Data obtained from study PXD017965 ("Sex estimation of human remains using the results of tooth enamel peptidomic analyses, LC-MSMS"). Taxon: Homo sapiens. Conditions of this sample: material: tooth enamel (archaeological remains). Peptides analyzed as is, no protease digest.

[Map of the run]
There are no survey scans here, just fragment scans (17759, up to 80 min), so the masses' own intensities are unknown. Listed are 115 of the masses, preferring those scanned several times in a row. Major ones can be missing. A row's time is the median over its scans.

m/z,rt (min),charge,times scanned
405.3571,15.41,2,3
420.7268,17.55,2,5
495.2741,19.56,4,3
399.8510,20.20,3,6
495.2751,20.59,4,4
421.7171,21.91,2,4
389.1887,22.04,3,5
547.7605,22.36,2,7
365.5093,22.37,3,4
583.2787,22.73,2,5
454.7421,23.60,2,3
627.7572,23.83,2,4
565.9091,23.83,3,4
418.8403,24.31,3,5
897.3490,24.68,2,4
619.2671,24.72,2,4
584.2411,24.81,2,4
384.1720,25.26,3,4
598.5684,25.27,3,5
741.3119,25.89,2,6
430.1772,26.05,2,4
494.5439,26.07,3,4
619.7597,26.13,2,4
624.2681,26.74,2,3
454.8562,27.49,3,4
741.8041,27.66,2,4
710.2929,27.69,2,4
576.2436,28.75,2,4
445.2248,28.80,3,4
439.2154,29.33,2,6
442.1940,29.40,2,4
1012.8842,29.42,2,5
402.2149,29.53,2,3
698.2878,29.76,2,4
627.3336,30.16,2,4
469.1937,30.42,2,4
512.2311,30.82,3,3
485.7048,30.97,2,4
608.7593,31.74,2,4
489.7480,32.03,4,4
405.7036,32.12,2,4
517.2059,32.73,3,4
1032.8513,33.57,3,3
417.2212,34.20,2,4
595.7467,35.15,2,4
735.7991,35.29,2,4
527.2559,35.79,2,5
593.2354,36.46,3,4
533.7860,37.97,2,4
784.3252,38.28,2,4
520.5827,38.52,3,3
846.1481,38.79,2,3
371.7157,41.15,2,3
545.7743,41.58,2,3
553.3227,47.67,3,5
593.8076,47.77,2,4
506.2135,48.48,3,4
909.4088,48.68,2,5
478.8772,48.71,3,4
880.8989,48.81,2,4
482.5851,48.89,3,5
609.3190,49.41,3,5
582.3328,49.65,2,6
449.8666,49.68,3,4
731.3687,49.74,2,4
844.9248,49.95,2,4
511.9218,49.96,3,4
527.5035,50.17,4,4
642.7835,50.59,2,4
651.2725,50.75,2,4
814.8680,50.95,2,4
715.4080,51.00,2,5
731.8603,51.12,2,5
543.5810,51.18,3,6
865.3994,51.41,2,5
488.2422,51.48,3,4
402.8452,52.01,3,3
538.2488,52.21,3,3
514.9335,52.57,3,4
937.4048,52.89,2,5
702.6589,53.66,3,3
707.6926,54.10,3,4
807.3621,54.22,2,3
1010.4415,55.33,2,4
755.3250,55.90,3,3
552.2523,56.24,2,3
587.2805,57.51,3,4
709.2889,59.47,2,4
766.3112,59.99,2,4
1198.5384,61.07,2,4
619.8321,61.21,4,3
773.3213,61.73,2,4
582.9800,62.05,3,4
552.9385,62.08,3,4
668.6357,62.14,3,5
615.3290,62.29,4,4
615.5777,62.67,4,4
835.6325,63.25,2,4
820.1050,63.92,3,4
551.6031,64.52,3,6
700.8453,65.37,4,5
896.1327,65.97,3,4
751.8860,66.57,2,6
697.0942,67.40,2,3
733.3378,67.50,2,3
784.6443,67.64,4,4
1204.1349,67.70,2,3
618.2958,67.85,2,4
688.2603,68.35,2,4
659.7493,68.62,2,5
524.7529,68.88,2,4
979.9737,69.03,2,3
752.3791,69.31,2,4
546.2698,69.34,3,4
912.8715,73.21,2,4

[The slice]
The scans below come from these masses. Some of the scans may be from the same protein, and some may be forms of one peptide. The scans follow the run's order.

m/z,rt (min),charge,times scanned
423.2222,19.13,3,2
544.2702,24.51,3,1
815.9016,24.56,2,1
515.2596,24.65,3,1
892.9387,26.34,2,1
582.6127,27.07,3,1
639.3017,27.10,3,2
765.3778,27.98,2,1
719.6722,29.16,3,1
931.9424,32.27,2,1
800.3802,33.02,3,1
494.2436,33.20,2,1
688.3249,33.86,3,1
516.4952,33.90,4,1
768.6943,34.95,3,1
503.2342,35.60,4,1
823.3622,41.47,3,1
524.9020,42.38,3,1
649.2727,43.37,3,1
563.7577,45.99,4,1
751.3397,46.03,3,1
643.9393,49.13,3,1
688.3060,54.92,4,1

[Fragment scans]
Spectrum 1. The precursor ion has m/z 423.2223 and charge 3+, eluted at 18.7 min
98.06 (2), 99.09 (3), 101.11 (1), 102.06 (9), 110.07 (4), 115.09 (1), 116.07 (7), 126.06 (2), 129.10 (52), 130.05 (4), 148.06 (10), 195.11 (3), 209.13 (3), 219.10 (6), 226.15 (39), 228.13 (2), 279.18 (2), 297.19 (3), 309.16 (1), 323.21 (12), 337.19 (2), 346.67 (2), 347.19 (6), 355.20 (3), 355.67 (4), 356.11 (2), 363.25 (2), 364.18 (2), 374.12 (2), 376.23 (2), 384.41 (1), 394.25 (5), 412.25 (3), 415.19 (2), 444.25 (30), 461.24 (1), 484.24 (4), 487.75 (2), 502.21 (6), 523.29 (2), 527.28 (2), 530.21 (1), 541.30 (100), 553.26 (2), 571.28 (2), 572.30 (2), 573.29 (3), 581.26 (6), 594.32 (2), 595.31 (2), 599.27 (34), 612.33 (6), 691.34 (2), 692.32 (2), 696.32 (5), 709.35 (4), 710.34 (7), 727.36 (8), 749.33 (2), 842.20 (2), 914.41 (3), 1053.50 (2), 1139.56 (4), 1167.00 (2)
Sequence: KPKEEDPPKAE (0.99)
Source protein: Enamelin (ENAM, Q9NRM1)
Interpreted peaks: [(101.11, "a1"), (102.06, "immonium E"), (130.05, "y1-H2O"), (148.06, "y1"), (195.11, "int(PP)"), (209.13, "b2-NH3"), (219.10, "y2"), (226.15, "b2"), (297.19, "int(PKA)"), (323.21, "int(PPK)"), (337.19, "int(PKE-H2O)"), (347.19, "y3"), (355.20, "int(PKE)"), (355.67, "b6-NH3++"), (356.11, "int(EED-H2O)"), (364.18, "b6++"), (374.12, "int(EED)"), (394.25, "int(PPKA)"), (444.25, "y4"), (461.24, "b8++"), (484.24, "int(PKEE)"), (502.21, "int(KEED)"), (523.29, "y5-H2O"), (541.30, "y5"), (594.32, "b5-H2O"), (595.31, "b5-NH3"), (599.27, "int(PKEED)"), (612.33, "b5"), (696.32, "int(PKEEDP)"), (709.35, "b6-H2O"), (710.34, "b6-NH3"), (727.36, "b6"), (914.41, "y8"), (1139.56, "y10")]

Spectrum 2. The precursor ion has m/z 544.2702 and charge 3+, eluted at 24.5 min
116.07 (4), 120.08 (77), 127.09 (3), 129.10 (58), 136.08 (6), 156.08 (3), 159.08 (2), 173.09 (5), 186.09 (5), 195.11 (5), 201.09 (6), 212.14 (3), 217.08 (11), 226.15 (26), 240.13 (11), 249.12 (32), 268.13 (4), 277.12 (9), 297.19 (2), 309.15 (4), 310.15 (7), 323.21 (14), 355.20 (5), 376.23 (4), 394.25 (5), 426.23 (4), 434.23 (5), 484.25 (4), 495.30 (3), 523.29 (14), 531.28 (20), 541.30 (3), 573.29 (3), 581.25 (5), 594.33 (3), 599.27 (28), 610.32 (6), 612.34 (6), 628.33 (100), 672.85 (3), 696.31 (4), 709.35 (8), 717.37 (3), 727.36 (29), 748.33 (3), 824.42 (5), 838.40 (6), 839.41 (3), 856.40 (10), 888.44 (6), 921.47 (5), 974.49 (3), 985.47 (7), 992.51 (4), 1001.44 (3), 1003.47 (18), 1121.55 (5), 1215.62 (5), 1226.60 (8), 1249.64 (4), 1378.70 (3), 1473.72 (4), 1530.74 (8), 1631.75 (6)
Sequence: FEKPKEEDPPKAES (0.99)
Source protein: Enamelin (ENAM, Q9NRM1)
Interpreted peaks: [(120.08, "immonium F"), (173.09, "int(AE-CO)"), (195.11, "int(PP)"), (201.09, "int(AE)"), (217.08, "y2-H2O"), (226.15, "int(KP)"), (249.12, "a2"), (277.12, "b2"), (297.19, "int(PKA)"), (323.21, "int(PPK)"), (355.20, "int(EKP)"), (394.25, "int(PPKA)"), (426.23, "int(PKAE)"), (434.23, "y4"), (523.29, "int(PPKAE)"), (531.28, "y5"), (599.27, "int(PKEED)"), (610.32, "y6-H2O"), (628.33, "y6"), (888.44, "b7"), (985.47, "b8-H2O"), (1001.44, "y9"), (1003.47, "b8"), (1226.60, "y11"), (1378.70, "b12-H2O")]

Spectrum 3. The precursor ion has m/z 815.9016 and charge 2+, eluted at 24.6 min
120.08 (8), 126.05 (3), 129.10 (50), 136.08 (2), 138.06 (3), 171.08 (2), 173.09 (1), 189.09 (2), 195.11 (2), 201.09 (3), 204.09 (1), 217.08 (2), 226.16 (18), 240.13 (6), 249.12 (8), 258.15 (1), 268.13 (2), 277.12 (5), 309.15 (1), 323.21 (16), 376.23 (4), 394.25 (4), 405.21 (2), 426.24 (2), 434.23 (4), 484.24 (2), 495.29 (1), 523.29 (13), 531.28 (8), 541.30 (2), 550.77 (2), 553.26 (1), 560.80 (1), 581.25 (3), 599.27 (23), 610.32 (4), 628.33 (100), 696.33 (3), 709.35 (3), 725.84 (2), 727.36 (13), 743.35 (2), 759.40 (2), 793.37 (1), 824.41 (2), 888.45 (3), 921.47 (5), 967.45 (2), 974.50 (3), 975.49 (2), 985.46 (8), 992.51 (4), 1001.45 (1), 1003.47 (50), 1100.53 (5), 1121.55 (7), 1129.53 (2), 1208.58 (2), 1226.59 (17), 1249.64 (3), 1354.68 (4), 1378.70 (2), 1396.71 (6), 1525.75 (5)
Same neutral mass as scan 2, in a different charge state and at about the same time. The peaks in common include that scan's b2, b7, b8, y4, y5, y6, y9 and y11.
Sequence: FEKPKEEDPPKAES (0.99)
Source protein: Enamelin (ENAM, Q9NRM1)
Interpreted peaks: [(120.08, "immonium F"), (173.09, "int(AE-CO)"), (195.11, "int(PP)"), (201.09, "int(AE)"), (217.08, "y2-H2O"), (226.16, "int(KP)"), (240.13, "int(EK-H2O)"), (249.12, "a2"), (258.15, "int(EK)"), (277.12, "b2"), (323.21, "int(PPK)"), (394.25, "int(PPKA)"), (405.21, "b3"), (426.24, "int(PKAE)"), (434.23, "y4"), (484.24, "int(PKEE)"), (523.29, "int(PPKAE)"), (531.28, "y5"), (550.77, "b9++"), (599.27, "int(PKEED)"), (610.32, "y6-H2O"), (628.33, "y6"), (743.35, "y7"), (759.40, "b6"), (888.45, "b7"), (985.46, "b8-H2O"), (1001.45, "y9"), (1003.47, "b8"), (1100.53, "b9"), (1129.53, "y10"), (1208.58, "y11-H2O"), (1226.59, "y11"), (1354.68, "y12"), (1378.70, "b12-H2O"), (1396.71, "b12"), (1525.75, "b13")]

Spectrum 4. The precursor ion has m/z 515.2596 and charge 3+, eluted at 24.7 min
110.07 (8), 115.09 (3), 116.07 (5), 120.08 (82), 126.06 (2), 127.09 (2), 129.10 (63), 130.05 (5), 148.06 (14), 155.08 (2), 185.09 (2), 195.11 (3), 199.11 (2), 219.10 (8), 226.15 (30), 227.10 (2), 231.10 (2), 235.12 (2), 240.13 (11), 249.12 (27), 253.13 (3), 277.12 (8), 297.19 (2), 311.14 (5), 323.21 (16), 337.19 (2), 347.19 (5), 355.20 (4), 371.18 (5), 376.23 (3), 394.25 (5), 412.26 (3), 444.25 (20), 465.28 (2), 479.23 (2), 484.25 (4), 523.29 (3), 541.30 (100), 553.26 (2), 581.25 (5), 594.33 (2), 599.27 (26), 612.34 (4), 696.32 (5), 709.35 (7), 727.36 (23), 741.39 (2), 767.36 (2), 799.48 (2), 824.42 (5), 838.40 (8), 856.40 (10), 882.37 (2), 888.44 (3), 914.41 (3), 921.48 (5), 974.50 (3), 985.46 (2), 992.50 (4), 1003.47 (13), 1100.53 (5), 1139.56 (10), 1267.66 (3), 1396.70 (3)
Relative to scan 3, this peptide measures about 87.03 Da lighter. Recurring here: scan 3's b2, b7, b8, b9 and b12. Moved by the same mass: scan 3's y4 to 347.19 (y3 here), y5 to 444.25 (y4 here), y6 to 541.30 (y5 here), y9 to 914.41 (y8 here), y11 to 1139.56 (y10 here).
Sequence: FEKPKEEDPPKAE (0.99)
Source protein: Enamelin (ENAM, Q9NRM1)
Interpreted peaks: [(120.08, "immonium F"), (130.05, "y1-H2O"), (148.06, "y1"), (195.11, "int(PP)"), (219.10, "y2"), (226.15, "int(KP)"), (249.12, "a2"), (277.12, "b2"), (297.19, "int(PKA)"), (323.21, "int(PPK)"), (337.19, "int(EKP-H2O)"), (347.19, "y3"), (355.20, "int(EKP)"), (394.25, "int(PPKA)"), (444.25, "y4"), (523.29, "y5-H2O"), (541.30, "y5"), (599.27, "int(PKEED)"), (696.32, "int(PKEEDP)"), (741.39, "b6-H2O"), (767.36, "y7-H2O"), (888.44, "b7"), (914.41, "y8"), (985.46, "b8-H2O"), (1003.47, "b8"), (1100.53, "b9"), (1139.56, "y10"), (1267.66, "y11"), (1396.70, "b12")]

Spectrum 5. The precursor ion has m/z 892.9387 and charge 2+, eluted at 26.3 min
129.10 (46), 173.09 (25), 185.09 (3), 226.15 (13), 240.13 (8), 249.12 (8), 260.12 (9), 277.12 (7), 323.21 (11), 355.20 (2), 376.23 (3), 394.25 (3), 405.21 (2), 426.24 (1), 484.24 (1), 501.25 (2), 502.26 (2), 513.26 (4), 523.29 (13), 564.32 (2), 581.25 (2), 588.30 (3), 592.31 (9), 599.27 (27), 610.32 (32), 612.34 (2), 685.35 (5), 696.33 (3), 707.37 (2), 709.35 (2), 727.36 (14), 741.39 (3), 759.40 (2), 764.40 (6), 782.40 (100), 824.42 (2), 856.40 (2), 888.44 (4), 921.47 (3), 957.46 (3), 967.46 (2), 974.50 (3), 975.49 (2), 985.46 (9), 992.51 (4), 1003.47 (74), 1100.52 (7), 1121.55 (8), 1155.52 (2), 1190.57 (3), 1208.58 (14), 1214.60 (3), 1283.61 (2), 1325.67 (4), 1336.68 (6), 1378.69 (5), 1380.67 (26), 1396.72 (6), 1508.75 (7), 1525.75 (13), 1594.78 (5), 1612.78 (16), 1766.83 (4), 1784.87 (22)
Against scan 2, this peptide measures about 154.07 Da heavier. Shared peaks include that scan's b2, b7 and b8. Moved by the same mass: that scan's y4 to 588.30 (y6 here), y5 to 685.35 (y7 here), y6 to 782.40 (y8 here), y9 to 1155.52 (y11 here), y11 to 1380.67 (y13 here).
Sequence: FEKPKEEDPPKAESPG (0.99)
Source protein: Enamelin (ENAM, Q9NRM1)
Interpreted peaks: [(173.09, "y2"), (185.09, "int(SP)"), (226.15, "int(KP)"), (249.12, "a2"), (260.12, "y3"), (277.12, "b2"), (323.21, "int(PPK)"), (355.20, "int(EKP)"), (394.25, "int(PPKA)"), (405.21, "b3"), (426.24, "int(PKAE)"), (484.24, "int(PKEE)"), (502.26, "b4"), (513.26, "int(PKAES)"), (523.29, "int(PPKAE)"), (588.30, "y6"), (599.27, "int(PKEED)"), (610.32, "int(PPKAES)"), (685.35, "y7"), (741.39, "b6-H2O"), (759.40, "b6"), (764.40, "y8-H2O"), (782.40, "y8"), (888.44, "b7"), (985.46, "b8-H2O"), (1003.47, "b8"), (1100.52, "b9"), (1155.52, "y11"), (1283.61, "y12"), (1325.67, "b11"), (1378.69, "b12-H2O"), (1380.67, "y13"), (1396.72, "b12"), (1508.75, "y14"), (1525.75, "b13"), (1594.78, "b14-H2O"), (1612.78, "b14"), (1784.87, "parent")]

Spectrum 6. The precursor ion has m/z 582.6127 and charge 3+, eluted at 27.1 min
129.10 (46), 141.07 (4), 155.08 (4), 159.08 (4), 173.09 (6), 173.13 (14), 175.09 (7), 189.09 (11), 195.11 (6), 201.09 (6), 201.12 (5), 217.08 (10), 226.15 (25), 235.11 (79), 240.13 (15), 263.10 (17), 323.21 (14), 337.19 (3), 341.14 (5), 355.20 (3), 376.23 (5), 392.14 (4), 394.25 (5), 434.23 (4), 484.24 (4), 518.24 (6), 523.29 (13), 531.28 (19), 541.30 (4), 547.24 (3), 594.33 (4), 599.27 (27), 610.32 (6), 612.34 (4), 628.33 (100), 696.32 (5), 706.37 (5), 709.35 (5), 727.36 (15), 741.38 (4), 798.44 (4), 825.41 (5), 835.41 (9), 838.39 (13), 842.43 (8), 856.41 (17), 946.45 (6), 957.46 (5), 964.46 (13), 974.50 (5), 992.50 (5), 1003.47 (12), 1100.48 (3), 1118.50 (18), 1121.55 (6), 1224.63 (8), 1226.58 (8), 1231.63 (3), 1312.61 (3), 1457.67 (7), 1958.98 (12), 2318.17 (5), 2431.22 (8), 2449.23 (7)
Compared with scan 2, the neutral mass is about 115.03 Da heavier. Recurring here: scan 2's y4, y5, y6 and y11. Moved by the same mass: scan 2's b2 to 392.14 (b3 here), b7 to 1003.47 (b8 here), b8 to 1118.50 (b9 here).
Sequence: DFEKPKEEDPPKAES (0.99)
Source protein: Enamelin (ENAM, Q9NRM1)
Interpreted peaks: [(173.09, "int(AE-CO)"), (195.11, "int(PP)"), (201.09, "int(AE)"), (217.08, "y2-H2O"), (226.15, "int(KP)"), (235.11, "a2"), (263.10, "b2"), (323.21, "int(PPK)"), (337.19, "int(EKP-H2O)"), (355.20, "int(EKP)"), (392.14, "b3"), (394.25, "int(PPKA)"), (434.23, "y4"), (523.29, "int(PPKAE)"), (531.28, "y5"), (599.27, "int(PKEED)"), (610.32, "y6-H2O"), (628.33, "y6"), (696.32, "int(PKEEDP)"), (1003.47, "b8"), (1100.48, "b9-H2O"), (1118.50, "b9"), (1226.58, "y11"), (1312.61, "b11")]

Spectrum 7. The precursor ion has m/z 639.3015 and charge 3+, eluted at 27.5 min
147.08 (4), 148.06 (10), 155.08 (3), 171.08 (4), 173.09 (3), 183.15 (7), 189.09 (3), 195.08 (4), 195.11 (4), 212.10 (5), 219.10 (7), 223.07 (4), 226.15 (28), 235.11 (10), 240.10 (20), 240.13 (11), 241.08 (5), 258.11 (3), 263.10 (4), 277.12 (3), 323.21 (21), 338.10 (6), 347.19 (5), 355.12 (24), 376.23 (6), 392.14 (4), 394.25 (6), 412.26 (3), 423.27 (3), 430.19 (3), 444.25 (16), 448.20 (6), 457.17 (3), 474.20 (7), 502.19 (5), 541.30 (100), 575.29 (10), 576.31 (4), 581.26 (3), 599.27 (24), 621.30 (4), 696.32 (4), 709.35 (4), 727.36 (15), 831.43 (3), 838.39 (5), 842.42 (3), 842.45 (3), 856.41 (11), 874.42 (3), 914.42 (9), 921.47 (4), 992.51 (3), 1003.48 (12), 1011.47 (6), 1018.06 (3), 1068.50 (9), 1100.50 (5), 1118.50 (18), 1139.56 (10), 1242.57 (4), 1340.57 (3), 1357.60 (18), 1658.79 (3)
Relative to scan 4, this peptide measures about 372.13 Da heavier. Recurring here: that scan's y1, y2, y3, y4, y5 and y10.
Sequence: EQDFEKPKEEDPPKAE (0.99)
Source protein: Enamelin (ENAM, Q9NRM1)
Interpreted peaks: [(148.06, "y1"), (195.11, "int(PP)"), (219.10, "y2"), (226.15, "int(KP)"), (235.11, "int(DF-CO)"), (240.10, "b2-H2O"), (241.08, "b2-NH3"), (258.11, "b2"), (263.10, "int(DF)"), (277.12, "int(FE)"), (323.21, "int(PPK)"), (347.19, "y3"), (355.12, "b3-H2O"), (392.14, "int(DFE)"), (394.25, "int(PPKA)"), (444.25, "y4"), (502.19, "b4-H2O"), (541.30, "y5"), (599.27, "int(PKEED)"), (696.32, "int(PKEEDP)"), (1139.56, "y10"), (1242.57, "b10-H2O"), (1357.60, "b11-H2O"), (1658.79, "y14")]

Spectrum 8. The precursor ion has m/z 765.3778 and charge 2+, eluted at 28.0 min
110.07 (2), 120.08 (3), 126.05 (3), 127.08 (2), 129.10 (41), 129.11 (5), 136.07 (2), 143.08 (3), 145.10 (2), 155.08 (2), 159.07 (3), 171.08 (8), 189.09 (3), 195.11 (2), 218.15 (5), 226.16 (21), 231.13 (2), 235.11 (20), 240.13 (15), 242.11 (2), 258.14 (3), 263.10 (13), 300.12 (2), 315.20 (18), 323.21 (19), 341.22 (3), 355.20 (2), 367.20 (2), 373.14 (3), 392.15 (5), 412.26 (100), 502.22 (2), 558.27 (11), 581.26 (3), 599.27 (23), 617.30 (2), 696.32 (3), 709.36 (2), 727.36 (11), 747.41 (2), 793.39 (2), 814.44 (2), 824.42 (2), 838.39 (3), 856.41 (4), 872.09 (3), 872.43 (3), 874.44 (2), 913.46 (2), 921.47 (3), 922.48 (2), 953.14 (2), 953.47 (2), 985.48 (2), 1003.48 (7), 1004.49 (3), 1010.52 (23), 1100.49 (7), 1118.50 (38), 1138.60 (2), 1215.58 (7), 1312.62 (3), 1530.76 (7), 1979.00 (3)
Relative to scan 6, this peptide measures about 216.08 Da lighter. Shared peaks include scan 6's b2, b3, b8, b9 and b11. Shifted by that mass: that scan's y4 to 218.15 (y2 here), y5 to 315.20 (y3 here), y6 to 412.26 (y4 here), y11 to 1010.52 (y9 here).
Sequence: DFEKPKEEDPPKA (0.99)
Source protein: Enamelin (ENAM, Q9NRM1)
Interpreted peaks: [(120.08, "immonium F"), (195.11, "int(PP)"), (218.15, "y2"), (226.16, "int(KP)"), (235.11, "a2"), (240.13, "int(EK-H2O)"), (258.14, "int(EK)"), (263.10, "b2"), (315.20, "y3"), (323.21, "int(PPK)"), (355.20, "int(EKP)"), (392.15, "b3"), (412.26, "y4"), (599.27, "int(PKEED)"), (617.30, "b5"), (696.32, "int(PKEEDP)"), (856.41, "b7-H2O"), (874.44, "b7"), (913.46, "y8"), (1003.48, "b8"), (1010.52, "y9"), (1100.49, "b9-H2O"), (1118.50, "b9"), (1138.60, "y10"), (1312.62, "b11")]

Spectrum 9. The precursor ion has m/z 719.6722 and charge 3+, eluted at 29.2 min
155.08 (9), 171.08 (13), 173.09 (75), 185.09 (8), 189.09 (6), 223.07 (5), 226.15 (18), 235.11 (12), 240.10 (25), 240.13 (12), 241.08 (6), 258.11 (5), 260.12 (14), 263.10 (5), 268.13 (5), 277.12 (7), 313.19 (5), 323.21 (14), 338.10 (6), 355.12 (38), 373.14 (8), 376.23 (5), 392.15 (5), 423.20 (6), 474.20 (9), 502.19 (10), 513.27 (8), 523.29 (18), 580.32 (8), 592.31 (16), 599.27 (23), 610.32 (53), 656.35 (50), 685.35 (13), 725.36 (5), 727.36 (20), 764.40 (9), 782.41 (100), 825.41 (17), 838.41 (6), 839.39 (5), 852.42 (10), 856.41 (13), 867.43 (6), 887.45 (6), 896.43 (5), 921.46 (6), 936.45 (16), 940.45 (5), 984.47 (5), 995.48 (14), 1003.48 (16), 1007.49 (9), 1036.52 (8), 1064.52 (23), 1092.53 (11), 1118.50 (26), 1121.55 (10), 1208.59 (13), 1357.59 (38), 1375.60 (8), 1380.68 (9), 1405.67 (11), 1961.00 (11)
Compared with scan 7, the neutral mass is about 241.11 Da heavier. The peaks in common include that scan's b2. Moved by the same mass: that scan's y4 to 685.35 (y7 here), y5 to 782.41 (y8 here), y10 to 1380.68 (y13 here).
Sequence: EQDFEKPKEEDPPKAESPG (0.90)
Source protein: Enamelin (ENAM, Q9NRM1)
Interpreted peaks: [(155.08, "y2-H2O"), (173.09, "y2"), (240.10, "b2-H2O"), (241.08, "b2-NH3"), (258.11, "b2"), (260.12, "y3"), (323.21, "int(PPK)"), (355.12, "b3-H2O"), (373.14, "b3"), (392.15, "int(DFE)"), (502.19, "b4-H2O"), (513.27, "int(PKAES)"), (523.29, "int(PPKAE)"), (599.27, "int(PKEED)"), (610.32, "int(PPKAES)"), (685.35, "y7"), (764.40, "y8-H2O"), (782.41, "y8"), (984.47, "b8-H2O"), (1357.59, "b11-H2O"), (1375.60, "b11"), (1380.68, "y13")]

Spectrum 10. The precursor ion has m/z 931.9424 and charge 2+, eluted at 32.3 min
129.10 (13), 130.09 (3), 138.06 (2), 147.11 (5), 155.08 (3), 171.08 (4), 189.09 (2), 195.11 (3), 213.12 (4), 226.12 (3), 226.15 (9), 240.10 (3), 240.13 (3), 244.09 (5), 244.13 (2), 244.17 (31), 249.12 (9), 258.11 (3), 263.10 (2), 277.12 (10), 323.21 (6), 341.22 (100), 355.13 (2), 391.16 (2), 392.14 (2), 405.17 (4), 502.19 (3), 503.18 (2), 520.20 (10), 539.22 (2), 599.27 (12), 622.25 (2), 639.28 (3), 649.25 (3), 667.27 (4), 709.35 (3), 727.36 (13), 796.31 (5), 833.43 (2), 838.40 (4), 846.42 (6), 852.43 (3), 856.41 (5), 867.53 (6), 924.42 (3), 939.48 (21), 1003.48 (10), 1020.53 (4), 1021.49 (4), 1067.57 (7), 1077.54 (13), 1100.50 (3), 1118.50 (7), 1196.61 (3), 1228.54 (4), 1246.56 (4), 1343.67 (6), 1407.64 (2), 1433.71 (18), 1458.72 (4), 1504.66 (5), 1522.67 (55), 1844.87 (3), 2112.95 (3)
Sequence: FEQDFEKPKEEDPPK (0.99)
Source protein: Enamelin (ENAM, Q9NRM1)
Interpreted peaks: [(129.10, "y1-H2O"), (130.09, "y1-NH3"), (147.11, "y1"), (195.11, "int(PP)"), (226.15, "y2-H2O"), (240.10, "int(EQ-H2O)"), (244.09, "int(QD)"), (244.17, "y2"), (249.12, "a2"), (258.11, "int(EQ)"), (263.10, "int(DF)"), (277.12, "b2"), (323.21, "y3-H2O"), (341.22, "y3"), (391.16, "int(QDF)"), (392.14, "int(DFE)"), (405.17, "b3"), (502.19, "b4-H2O"), (503.18, "b4-NH3"), (520.20, "b4"), (599.27, "int(PKEED)"), (639.28, "a5"), (667.27, "b5"), (796.31, "b6"), (924.42, "b7"), (939.48, "y8"), (1067.57, "y9"), (1196.61, "y10"), (1343.67, "y11"), (1407.64, "b11"), (1458.72, "y12"), (1504.66, "b12-H2O"), (1522.67, "b12")]

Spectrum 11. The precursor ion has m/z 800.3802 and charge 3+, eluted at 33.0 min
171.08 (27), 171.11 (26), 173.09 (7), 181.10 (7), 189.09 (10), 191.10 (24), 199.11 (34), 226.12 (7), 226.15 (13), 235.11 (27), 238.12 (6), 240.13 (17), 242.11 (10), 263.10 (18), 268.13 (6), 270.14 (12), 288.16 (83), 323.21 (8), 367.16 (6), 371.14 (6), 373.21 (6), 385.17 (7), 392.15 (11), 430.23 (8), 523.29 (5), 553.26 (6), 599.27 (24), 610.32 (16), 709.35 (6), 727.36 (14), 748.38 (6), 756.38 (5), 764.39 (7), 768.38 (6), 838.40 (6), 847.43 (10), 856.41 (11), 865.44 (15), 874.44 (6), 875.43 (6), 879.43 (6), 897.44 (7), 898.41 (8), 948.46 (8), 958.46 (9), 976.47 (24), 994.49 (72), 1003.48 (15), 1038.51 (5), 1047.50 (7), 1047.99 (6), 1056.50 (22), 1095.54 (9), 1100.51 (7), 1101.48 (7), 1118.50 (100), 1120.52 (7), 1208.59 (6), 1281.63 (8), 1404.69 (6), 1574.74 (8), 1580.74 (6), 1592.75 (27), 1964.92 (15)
Relative to scan 6, this peptide measures about 653.30 Da heavier. Shared peaks include that scan's b2, b3, b8 and b9. Shifted by that mass: that scan's y6 to 1281.63 (y13 here).
Sequence: DFEKPKEEDPPKAESPGTEPTA (0.90)
Source protein: Enamelin (ENAM, Q9NRM1)
Interpreted peaks: [(171.11, "int(PT-CO)"), (173.09, "y2-H2O"), (181.10, "int(PT-H2O)"), (191.10, "y2"), (199.11, "int(PT)"), (226.15, "int(KP)"), (235.11, "a2"), (242.11, "int(SPG)"), (263.10, "b2"), (270.14, "y3-H2O"), (288.16, "y3"), (323.21, "int(PPK)"), (385.17, "int(AESP)"), (392.15, "b3"), (523.29, "int(PPKAE)"), (599.27, "b10-H2O++"), (610.32, "int(PPKAES)"), (756.38, "b13++"), (856.41, "b7-H2O"), (874.44, "b7"), (1003.48, "b8"), (1047.50, "b19-H2O++"), (1047.99, "b19-NH3++"), (1056.50, "b19++"), (1100.51, "b9-H2O"), (1101.48, "b9-NH3"), (1118.50, "b9"), (1281.63, "y13"), (1964.92, "b18-H2O")]

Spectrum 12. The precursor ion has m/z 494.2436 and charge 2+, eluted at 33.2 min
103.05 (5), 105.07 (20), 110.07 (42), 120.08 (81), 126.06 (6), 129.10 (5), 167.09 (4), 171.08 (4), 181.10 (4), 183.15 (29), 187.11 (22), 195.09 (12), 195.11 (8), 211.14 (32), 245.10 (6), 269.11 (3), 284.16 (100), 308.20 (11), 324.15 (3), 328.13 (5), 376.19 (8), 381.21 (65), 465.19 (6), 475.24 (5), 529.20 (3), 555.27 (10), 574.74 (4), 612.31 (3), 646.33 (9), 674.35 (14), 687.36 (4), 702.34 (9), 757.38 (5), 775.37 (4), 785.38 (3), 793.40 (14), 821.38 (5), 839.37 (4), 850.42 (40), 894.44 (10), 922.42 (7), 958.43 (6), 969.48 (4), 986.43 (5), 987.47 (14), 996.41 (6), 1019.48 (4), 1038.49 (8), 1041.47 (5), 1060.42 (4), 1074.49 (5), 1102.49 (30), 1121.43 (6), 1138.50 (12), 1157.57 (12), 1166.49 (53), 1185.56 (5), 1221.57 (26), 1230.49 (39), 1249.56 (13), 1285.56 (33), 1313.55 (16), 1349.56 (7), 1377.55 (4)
Sequence: HGFGGRPPY (0.98)
Source protein: Enamelin (ENAM, Q9NRM1)
Interpreted peaks: [(110.07, "immonium H"), (120.08, "immonium F"), (167.09, "a2"), (195.09, "b2"), (324.15, "b3-H2O"), (376.19, "y3"), (646.33, "y6"), (793.40, "y7"), (850.42, "y8")]

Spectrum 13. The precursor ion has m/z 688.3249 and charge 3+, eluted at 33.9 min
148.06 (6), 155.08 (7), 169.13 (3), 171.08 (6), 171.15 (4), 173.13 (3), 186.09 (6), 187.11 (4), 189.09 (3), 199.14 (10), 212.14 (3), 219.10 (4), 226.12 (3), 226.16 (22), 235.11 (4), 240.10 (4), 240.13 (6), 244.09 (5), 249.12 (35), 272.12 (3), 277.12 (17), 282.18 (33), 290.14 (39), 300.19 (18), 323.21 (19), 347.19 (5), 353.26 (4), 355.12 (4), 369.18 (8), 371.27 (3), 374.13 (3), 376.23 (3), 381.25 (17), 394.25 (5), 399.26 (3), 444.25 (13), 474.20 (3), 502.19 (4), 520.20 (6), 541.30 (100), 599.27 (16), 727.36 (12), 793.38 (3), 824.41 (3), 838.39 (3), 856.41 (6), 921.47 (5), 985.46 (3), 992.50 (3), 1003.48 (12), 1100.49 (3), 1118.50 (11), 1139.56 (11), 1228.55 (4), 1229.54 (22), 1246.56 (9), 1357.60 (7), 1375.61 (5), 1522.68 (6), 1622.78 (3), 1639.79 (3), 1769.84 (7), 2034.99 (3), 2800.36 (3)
Against scan 7, this peptide measures about 147.07 Da heavier. Shared peaks include scan 7's y1, y2, y3, y4, y5 and y10.
Sequence: FEQDFEKPKEEDPPKAE (0.99)
Source protein: Enamelin (ENAM, Q9NRM1)
Interpreted peaks: [(148.06, "y1"), (219.10, "y2"), (249.12, "a2"), (277.12, "b2"), (323.21, "int(PPK)"), (347.19, "y3"), (394.25, "int(PPKA)"), (444.25, "y4"), (502.19, "b4-H2O"), (520.20, "b4"), (541.30, "y5"), (599.27, "int(PKEED)"), (1139.56, "y10"), (1522.68, "b12")]

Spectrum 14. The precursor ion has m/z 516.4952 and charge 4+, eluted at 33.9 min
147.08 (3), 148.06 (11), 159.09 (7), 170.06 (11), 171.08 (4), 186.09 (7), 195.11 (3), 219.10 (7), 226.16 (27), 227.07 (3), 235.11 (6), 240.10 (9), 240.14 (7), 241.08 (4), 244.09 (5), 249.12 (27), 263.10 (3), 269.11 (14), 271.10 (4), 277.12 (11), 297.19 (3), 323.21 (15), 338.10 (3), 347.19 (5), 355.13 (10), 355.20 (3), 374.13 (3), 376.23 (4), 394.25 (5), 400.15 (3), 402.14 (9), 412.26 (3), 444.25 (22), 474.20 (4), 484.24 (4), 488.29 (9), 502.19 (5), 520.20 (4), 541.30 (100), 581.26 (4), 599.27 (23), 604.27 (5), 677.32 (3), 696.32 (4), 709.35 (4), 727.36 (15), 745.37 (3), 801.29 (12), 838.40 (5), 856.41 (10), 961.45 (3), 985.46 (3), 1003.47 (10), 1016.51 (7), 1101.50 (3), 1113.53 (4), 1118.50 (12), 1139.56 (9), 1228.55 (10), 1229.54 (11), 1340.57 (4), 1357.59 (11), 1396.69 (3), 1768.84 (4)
Same neutral mass as scan 13, in a different charge state and at about the same time. The peaks in common include scan 13's b2, b4, y1, y2, y3, y4, y5 and y10.
Sequence: FEQDFEKPKEEDPPKAE (0.99)
Source protein: Enamelin (ENAM, Q9NRM1)
Interpreted peaks: [(148.06, "y1"), (219.10, "y2"), (249.12, "a2"), (277.12, "b2"), (297.19, "int(PKA)"), (323.21, "int(PPK)"), (347.19, "y3"), (355.20, "int(EKP)"), (394.25, "int(PPKA)"), (444.25, "y4"), (484.24, "int(PKEE)"), (502.19, "b4-H2O"), (520.20, "b4"), (541.30, "y5"), (599.27, "int(PKEED)"), (696.32, "int(PKEEDP)"), (1139.56, "y10"), (1396.69, "y12"), (1768.84, "y15-H2O")]

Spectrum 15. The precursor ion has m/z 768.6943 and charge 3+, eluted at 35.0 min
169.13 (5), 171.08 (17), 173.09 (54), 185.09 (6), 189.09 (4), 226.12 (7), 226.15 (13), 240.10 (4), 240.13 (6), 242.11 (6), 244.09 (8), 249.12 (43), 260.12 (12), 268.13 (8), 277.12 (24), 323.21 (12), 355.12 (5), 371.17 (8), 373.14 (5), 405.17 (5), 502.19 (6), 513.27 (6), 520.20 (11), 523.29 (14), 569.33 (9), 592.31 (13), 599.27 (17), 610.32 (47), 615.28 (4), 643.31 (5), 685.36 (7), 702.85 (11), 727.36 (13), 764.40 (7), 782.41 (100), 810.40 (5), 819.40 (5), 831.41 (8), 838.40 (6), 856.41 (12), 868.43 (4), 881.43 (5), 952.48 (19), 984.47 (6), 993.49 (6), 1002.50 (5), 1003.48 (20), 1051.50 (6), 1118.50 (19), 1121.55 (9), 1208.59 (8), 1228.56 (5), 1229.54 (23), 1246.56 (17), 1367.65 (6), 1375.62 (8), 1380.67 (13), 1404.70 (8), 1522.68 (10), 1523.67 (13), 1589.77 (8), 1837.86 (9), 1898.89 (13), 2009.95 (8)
Relative to scan 9, this peptide measures about 147.07 Da heavier. Recurring here: that scan's y2, y3, y7, y8 and y13. Moved by the same mass: scan 9's b2 to 405.17 (b3 here), b3 to 520.20 (b4 here), b11 to 1522.68 (b12 here).
Sequence: FEQDFEKPKEEDPPKAESPG (0.90)
Source protein: Enamelin (ENAM, Q9NRM1)
Interpreted peaks: [(173.09, "y2"), (185.09, "int(SP)"), (226.15, "int(KP)"), (242.11, "y3-H2O"), (244.09, "int(QD)"), (249.12, "a2"), (260.12, "y3"), (277.12, "b2"), (323.21, "int(PPK)"), (355.12, "int(EQD-H2O)"), (373.14, "int(EQD)"), (405.17, "b3"), (502.19, "b4-H2O"), (513.27, "int(PKAES)"), (520.20, "b4"), (523.29, "int(PPKAE)"), (599.27, "int(PKEED)"), (610.32, "int(PPKAES)"), (685.36, "y7"), (764.40, "y8-H2O"), (782.41, "y8"), (810.40, "y15-H2O++"), (819.40, "y15++"), (1380.67, "y13"), (1522.68, "b12"), (1523.67, "b12 M+1"), (1898.89, "b16-NH3"), (2009.95, "y18-H2O")]

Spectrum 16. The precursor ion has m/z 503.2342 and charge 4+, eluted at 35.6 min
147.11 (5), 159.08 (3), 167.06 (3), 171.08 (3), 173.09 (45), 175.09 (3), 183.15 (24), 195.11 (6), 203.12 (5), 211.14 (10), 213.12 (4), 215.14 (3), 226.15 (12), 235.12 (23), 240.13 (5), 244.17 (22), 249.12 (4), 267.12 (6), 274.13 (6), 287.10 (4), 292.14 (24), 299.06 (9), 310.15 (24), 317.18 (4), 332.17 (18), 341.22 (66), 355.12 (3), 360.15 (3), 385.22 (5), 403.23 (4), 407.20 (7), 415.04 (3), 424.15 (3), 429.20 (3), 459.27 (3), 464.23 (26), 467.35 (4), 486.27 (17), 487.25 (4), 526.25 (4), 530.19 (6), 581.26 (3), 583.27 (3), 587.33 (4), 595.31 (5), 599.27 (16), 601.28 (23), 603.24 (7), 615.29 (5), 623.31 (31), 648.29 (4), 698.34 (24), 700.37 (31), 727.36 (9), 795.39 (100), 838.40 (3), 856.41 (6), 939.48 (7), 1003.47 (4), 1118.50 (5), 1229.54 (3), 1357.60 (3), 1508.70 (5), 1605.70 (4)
Against scan 10, this peptide measures about 147.04 Da heavier. Shared peaks include that scan's y1, y2, y3 and y8. Moved by the same mass: scan 10's b2 to 424.15 (b3 here).
Sequence: M[Oxidation]FEQDFEKPKEEDPPK (0.90)
Source protein: Enamelin (ENAM, Q9NRM1)
Interpreted peaks: [(147.11, "y1"), (226.15, "y2-H2O"), (244.17, "y2"), (267.12, "a2"), (341.22, "y3"), (360.15, "b3-CH4SO"), (424.15, "b3"), (603.24, "b5-CH4SO"), (939.48, "y8"), (1605.70, "b13-CH4SO")]

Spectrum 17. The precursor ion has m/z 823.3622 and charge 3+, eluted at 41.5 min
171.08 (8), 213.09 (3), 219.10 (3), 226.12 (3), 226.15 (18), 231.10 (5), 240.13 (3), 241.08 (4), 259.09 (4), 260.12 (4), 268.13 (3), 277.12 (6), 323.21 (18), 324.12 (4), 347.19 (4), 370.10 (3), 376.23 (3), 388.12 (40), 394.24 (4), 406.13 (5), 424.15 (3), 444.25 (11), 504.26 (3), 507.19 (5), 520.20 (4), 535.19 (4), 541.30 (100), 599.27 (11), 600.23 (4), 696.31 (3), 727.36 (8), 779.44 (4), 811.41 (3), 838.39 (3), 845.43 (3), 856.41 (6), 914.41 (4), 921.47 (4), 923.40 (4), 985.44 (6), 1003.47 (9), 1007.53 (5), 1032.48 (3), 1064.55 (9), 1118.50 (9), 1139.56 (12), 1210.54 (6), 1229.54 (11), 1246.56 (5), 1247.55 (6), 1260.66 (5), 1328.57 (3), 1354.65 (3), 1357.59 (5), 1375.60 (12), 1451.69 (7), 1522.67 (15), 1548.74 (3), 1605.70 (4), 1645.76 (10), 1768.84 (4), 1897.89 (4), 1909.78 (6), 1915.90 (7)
Compared with scan 13, the neutral mass is about 405.11 Da heavier. The peaks in common include that scan's y2, y3, y4, y5 and y10.
Sequence: EEM[Oxidation]FEQDFEKPKEEDPPKAE (0.90)
Source protein: Enamelin (ENAM, Q9NRM1)
Interpreted peaks: [(213.09, "int(DP)"), (219.10, "y2"), (226.15, "int(KP)"), (231.10, "a2"), (241.08, "b2-H2O"), (259.09, "b2"), (277.12, "int(FE)"), (323.21, "int(PPK)"), (347.19, "y3"), (388.12, "b3-H2O"), (394.24, "int(PPKA)"), (406.13, "b3"), (424.15, "int(EM[Oxidation]F)"), (444.25, "y4"), (520.20, "int(FEQD)"), (535.19, "b4-H2O"), (541.30, "y5"), (599.27, "int(PKEED)"), (914.41, "y8"), (1139.56, "y10"), (1768.84, "y15-H2O"), (1897.89, "y16-H2O"), (1909.78, "b15-H2O"), (1915.90, "y16")]

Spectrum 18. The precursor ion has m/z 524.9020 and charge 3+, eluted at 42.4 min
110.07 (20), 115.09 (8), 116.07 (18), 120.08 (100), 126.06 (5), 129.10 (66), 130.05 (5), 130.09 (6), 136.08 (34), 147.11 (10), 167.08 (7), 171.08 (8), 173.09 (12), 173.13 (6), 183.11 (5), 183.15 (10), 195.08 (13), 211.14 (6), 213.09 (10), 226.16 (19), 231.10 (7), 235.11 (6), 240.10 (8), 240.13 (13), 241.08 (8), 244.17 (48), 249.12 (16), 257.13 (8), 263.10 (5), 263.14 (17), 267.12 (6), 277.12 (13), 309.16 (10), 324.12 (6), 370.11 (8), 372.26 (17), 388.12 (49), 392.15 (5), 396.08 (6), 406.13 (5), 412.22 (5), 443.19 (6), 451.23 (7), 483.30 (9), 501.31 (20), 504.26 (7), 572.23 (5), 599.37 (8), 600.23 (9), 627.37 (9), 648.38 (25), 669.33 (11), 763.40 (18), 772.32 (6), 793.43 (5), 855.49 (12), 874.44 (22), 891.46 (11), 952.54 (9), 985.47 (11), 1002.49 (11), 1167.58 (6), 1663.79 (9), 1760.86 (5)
Sequence: EEM[Oxidation]FEQDFEKPK (0.99)
Source protein: Enamelin (ENAM, Q9NRM1)
Interpreted peaks: [(120.08, "immonium F"), (129.10, "y1-H2O"), (130.09, "y1-NH3"), (147.11, "y1"), (226.16, "y2-H2O"), (231.10, "a2"), (235.11, "int(DF-CO)"), (241.08, "b2-H2O"), (244.17, "y2"), (249.12, "int(FE-CO)"), (263.10, "int(DF)"), (277.12, "int(FE)"), (372.26, "y3"), (388.12, "b3-H2O"), (392.15, "int(DFE)"), (406.13, "b3"), (483.30, "y4-H2O"), (501.31, "y4"), (648.38, "y5"), (763.40, "y6"), (874.44, "y7-NH3"), (891.46, "y7"), (1002.49, "y8-H2O"), (1167.58, "y9")]

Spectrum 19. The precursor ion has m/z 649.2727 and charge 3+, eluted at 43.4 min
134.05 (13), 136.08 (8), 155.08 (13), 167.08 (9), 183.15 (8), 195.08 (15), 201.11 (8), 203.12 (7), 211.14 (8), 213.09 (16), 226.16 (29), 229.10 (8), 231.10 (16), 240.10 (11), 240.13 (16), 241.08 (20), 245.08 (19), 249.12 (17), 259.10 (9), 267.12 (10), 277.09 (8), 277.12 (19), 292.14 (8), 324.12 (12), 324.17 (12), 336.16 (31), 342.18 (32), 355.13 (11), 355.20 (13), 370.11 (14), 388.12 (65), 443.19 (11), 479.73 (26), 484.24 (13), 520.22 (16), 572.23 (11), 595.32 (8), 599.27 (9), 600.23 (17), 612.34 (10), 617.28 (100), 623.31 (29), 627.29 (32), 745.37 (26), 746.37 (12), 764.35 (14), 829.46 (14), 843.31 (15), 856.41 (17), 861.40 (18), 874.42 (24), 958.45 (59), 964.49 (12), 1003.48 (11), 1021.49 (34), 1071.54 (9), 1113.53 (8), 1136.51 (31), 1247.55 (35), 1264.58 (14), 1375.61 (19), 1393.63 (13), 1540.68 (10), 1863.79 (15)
Against scan 18, this peptide measures about 373.11 Da heavier. Moved by the same mass: that scan's y2 to 617.28 (y5 here), y3 to 745.37 (y6 here), y4 to 874.42 (y7 here), y5 to 1021.49 (y8 here), y6 to 1136.51 (y9 here).
Sequence: EEM[Oxidation]FEQDFEKPKEED (0.99)
Source protein: Enamelin (ENAM, Q9NRM1)
Interpreted peaks: [(134.05, "y1"), (226.16, "int(KP)"), (231.10, "a2"), (241.08, "b2-H2O"), (245.08, "y2-H2O"), (249.12, "int(FE-CO)"), (259.10, "b2"), (277.09, "int(EM[Oxidation])"), (277.12, "int(FE)"), (355.20, "int(EKP)"), (388.12, "b3-H2O"), (484.24, "int(PKEE)"), (599.27, "y5-H2O"), (617.28, "y5"), (745.37, "y6"), (856.41, "y7-H2O"), (874.42, "y7"), (1003.48, "y8-H2O"), (1021.49, "y8"), (1136.51, "y9"), (1247.55, "y10-NH3"), (1264.58, "y10"), (1375.61, "y11-H2O"), (1540.68, "y12")]

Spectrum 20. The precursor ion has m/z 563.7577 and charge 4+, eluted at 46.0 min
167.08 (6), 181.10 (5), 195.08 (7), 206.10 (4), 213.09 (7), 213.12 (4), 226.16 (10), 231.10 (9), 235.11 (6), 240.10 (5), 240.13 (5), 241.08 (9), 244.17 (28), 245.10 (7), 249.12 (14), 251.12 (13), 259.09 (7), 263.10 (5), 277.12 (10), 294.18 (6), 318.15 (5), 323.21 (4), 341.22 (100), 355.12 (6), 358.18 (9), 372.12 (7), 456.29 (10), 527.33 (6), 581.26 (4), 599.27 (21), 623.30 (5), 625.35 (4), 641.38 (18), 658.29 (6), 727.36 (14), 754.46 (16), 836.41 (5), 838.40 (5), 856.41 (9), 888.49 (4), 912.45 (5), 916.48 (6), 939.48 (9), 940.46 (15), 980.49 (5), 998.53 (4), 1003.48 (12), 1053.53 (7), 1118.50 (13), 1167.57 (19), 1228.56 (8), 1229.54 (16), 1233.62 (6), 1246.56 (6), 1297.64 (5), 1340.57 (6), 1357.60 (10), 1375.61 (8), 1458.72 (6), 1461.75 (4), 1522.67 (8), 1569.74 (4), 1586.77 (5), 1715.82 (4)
Compared with scan 10, the neutral mass is about 389.13 Da heavier. Shared peaks include scan 10's y2, y3, y8 and y12.
Sequence: EEMFEQDFEKPKEEDPPK (0.90)
Source protein: Enamelin (ENAM, Q9NRM1)
Interpreted peaks: [(226.16, "y2-H2O"), (231.10, "a2"), (241.08, "b2-H2O"), (244.17, "y2"), (259.09, "b2"), (323.21, "y3-H2O"), (341.22, "y3"), (372.12, "b3-H2O"), (599.27, "int(PKEED)"), (939.48, "y8"), (1458.72, "y12"), (1569.74, "y13-NH3"), (1586.77, "y13"), (1715.82, "y14")]

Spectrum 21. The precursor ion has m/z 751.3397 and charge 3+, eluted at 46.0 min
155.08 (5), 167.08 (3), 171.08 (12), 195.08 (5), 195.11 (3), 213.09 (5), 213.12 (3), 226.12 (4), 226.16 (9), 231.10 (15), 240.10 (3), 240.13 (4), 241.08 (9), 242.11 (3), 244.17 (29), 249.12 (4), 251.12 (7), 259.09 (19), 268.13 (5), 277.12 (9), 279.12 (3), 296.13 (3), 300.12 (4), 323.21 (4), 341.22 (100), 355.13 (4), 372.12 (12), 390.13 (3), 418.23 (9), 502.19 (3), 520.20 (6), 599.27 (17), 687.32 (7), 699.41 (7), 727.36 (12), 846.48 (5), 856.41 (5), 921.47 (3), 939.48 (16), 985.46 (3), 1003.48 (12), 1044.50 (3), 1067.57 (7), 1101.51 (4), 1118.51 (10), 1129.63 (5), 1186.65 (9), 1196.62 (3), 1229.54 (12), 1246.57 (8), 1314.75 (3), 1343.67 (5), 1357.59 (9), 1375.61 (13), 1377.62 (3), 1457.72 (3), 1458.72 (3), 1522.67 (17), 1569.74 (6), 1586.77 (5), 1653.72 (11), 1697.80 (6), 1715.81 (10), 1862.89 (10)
Same neutral mass as scan 20, at another charge and at about the same time. Shared peaks include scan 20's b2, y2, y3, y8, y12, y13 and y14.
Sequence: EEMFEQDFEKPKEEDPPK (0.99)
Source protein: Enamelin (ENAM, Q9NRM1)
Interpreted peaks: [(195.11, "int(PP)"), (213.09, "int(DP)"), (226.16, "y2-H2O"), (231.10, "a2"), (241.08, "b2-H2O"), (244.17, "y2"), (249.12, "int(FE-CO)"), (251.12, "int(MF-CO)"), (259.09, "b2"), (277.12, "int(FE)"), (279.12, "int(MF)"), (323.21, "y3-H2O"), (341.22, "y3"), (372.12, "b3-H2O"), (390.13, "b3"), (520.20, "int(FEQD)"), (599.27, "int(PKEED)"), (921.47, "y8-H2O"), (939.48, "y8"), (1067.57, "y9"), (1196.62, "y10"), (1458.72, "y12"), (1569.74, "y13-NH3"), (1586.77, "y13"), (1697.80, "y14-H2O"), (1715.81, "y14"), (1862.89, "y15")]

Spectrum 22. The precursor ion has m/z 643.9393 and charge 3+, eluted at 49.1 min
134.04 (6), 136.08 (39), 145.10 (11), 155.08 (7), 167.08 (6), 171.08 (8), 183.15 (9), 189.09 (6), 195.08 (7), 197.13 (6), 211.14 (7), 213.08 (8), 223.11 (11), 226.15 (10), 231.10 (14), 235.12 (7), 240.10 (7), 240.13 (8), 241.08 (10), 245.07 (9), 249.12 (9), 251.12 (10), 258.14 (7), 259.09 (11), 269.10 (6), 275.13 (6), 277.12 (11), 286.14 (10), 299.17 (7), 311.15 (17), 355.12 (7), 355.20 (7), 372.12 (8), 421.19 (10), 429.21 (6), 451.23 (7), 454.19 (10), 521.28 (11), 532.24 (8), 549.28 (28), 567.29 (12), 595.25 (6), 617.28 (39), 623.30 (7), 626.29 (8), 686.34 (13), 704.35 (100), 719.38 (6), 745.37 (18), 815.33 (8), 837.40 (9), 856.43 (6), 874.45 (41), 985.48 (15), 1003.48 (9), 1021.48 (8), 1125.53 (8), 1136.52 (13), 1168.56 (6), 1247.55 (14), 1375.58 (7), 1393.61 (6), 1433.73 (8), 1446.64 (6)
Relative to scan 19, this peptide measures about 16.00 Da lighter. The peaks in common include scan 19's b2, y1, y5, y6, y8 and y9.
Sequence: EEMFEQDFEKPKEED (0.99)
Source protein: Enamelin (ENAM, Q9NRM1)
Interpreted peaks: [(134.04, "y1"), (231.10, "a2"), (241.08, "b2-H2O"), (245.07, "y2-H2O"), (259.09, "b2"), (355.20, "int(EKP)"), (372.12, "b3-H2O"), (617.28, "y5"), (745.37, "y6"), (1003.48, "y8-H2O"), (1021.48, "y8"), (1136.52, "y9"), (1247.55, "y10-NH3"), (1393.61, "y11")]

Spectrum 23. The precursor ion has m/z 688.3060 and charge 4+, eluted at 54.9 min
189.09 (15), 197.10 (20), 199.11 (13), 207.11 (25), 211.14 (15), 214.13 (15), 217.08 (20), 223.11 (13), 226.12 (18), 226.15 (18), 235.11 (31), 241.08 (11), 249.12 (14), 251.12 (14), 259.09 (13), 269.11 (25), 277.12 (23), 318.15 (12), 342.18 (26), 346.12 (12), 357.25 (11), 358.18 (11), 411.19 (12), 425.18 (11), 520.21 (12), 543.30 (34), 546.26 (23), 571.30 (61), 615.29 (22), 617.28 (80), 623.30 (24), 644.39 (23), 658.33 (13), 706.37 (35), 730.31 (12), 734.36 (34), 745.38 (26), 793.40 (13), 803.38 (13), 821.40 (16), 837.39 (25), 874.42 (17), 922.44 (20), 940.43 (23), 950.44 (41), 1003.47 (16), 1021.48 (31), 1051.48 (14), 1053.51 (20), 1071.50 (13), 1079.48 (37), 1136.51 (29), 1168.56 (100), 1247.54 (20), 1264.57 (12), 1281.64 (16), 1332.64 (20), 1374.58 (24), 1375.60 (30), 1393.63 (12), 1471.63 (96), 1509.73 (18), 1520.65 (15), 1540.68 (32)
Relative to scan 22, this peptide measures about 820.40 Da heavier. The peaks in common include that scan's y5, y6, y8, y9 and y11. Moved by the same mass: scan 22's b2 to 1079.48 (b9 here).
Sequence: GRPPYYSEEMFEQDFEKPKEED (0.99)
Source protein: Enamelin (ENAM, Q9NRM1)
Interpreted peaks: [(197.10, "b2-NH3"), (214.13, "b2"), (346.12, "int(SEE)"), (358.18, "int(PPY)"), (543.30, "a5"), (571.30, "b5"), (617.28, "y5"), (706.37, "a6"), (734.36, "b6"), (745.38, "y6"), (793.40, "a7"), (803.38, "b7-H2O"), (821.40, "b7"), (874.42, "y7"), (922.44, "a8"), (950.44, "b8"), (1003.47, "y8-H2O"), (1021.48, "y8"), (1051.48, "a9"), (1079.48, "b9"), (1136.51, "y9"), (1247.54, "y10-NH3"), (1264.57, "y10"), (1375.60, "y11-H2O"), (1393.63, "y11"), (1540.68, "y12")]

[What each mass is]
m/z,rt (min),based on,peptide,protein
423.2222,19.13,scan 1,KPKEEDPPKAE,ENAM
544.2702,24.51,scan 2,FEKPKEEDPPKAES,ENAM
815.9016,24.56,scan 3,FEKPKEEDPPKAES,ENAM
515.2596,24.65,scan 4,FEKPKEEDPPKAE,ENAM
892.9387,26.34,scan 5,FEKPKEEDPPKAESPG,ENAM
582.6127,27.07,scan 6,DFEKPKEEDPPKAES,ENAM
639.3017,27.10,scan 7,EQDFEKPKEEDPPKAE,ENAM
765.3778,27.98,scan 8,DFEKPKEEDPPKA,ENAM
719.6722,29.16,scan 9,EQDFEKPKEEDPPKAESPG,ENAM
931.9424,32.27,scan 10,FEQDFEKPKEEDPPK,ENAM
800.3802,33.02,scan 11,DFEKPKEEDPPKAESPGTEPTA,ENAM
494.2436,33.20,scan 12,HGFGGRPPY,ENAM
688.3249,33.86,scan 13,FEQDFEKPKEEDPPKAE,ENAM
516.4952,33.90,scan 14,FEQDFEKPKEEDPPKAE,ENAM
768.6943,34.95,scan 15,FEQDFEKPKEEDPPKAESPG,ENAM
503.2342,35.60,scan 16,M[Oxidation]FEQDFEKPKEEDPPK,ENAM
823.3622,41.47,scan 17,EEM[Oxidation]FEQDFEKPKEEDPPKAE,ENAM
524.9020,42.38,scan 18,EEM[Oxidation]FEQDFEKPK,ENAM
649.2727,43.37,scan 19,EEM[Oxidation]FEQDFEKPKEED,ENAM
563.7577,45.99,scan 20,EEMFEQDFEKPKEEDPPK,ENAM
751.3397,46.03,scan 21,EEMFEQDFEKPKEEDPPK,ENAM
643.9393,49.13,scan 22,EEMFEQDFEKPKEED,ENAM
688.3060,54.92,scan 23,GRPPYYSEEMFEQDFEKPKEED,ENAM

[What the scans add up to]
- Scans 1, 2, 3, 4, 5, 6, 7, 8, 9, 10, 11, 12, 13, 14, 15, 16, 17, 18, 19, 20, 21, 22 and 23: 19 peptides of Enamelin (ENAM, Q9NRM1). These scans cover residues 206-244 of its 1142 residues.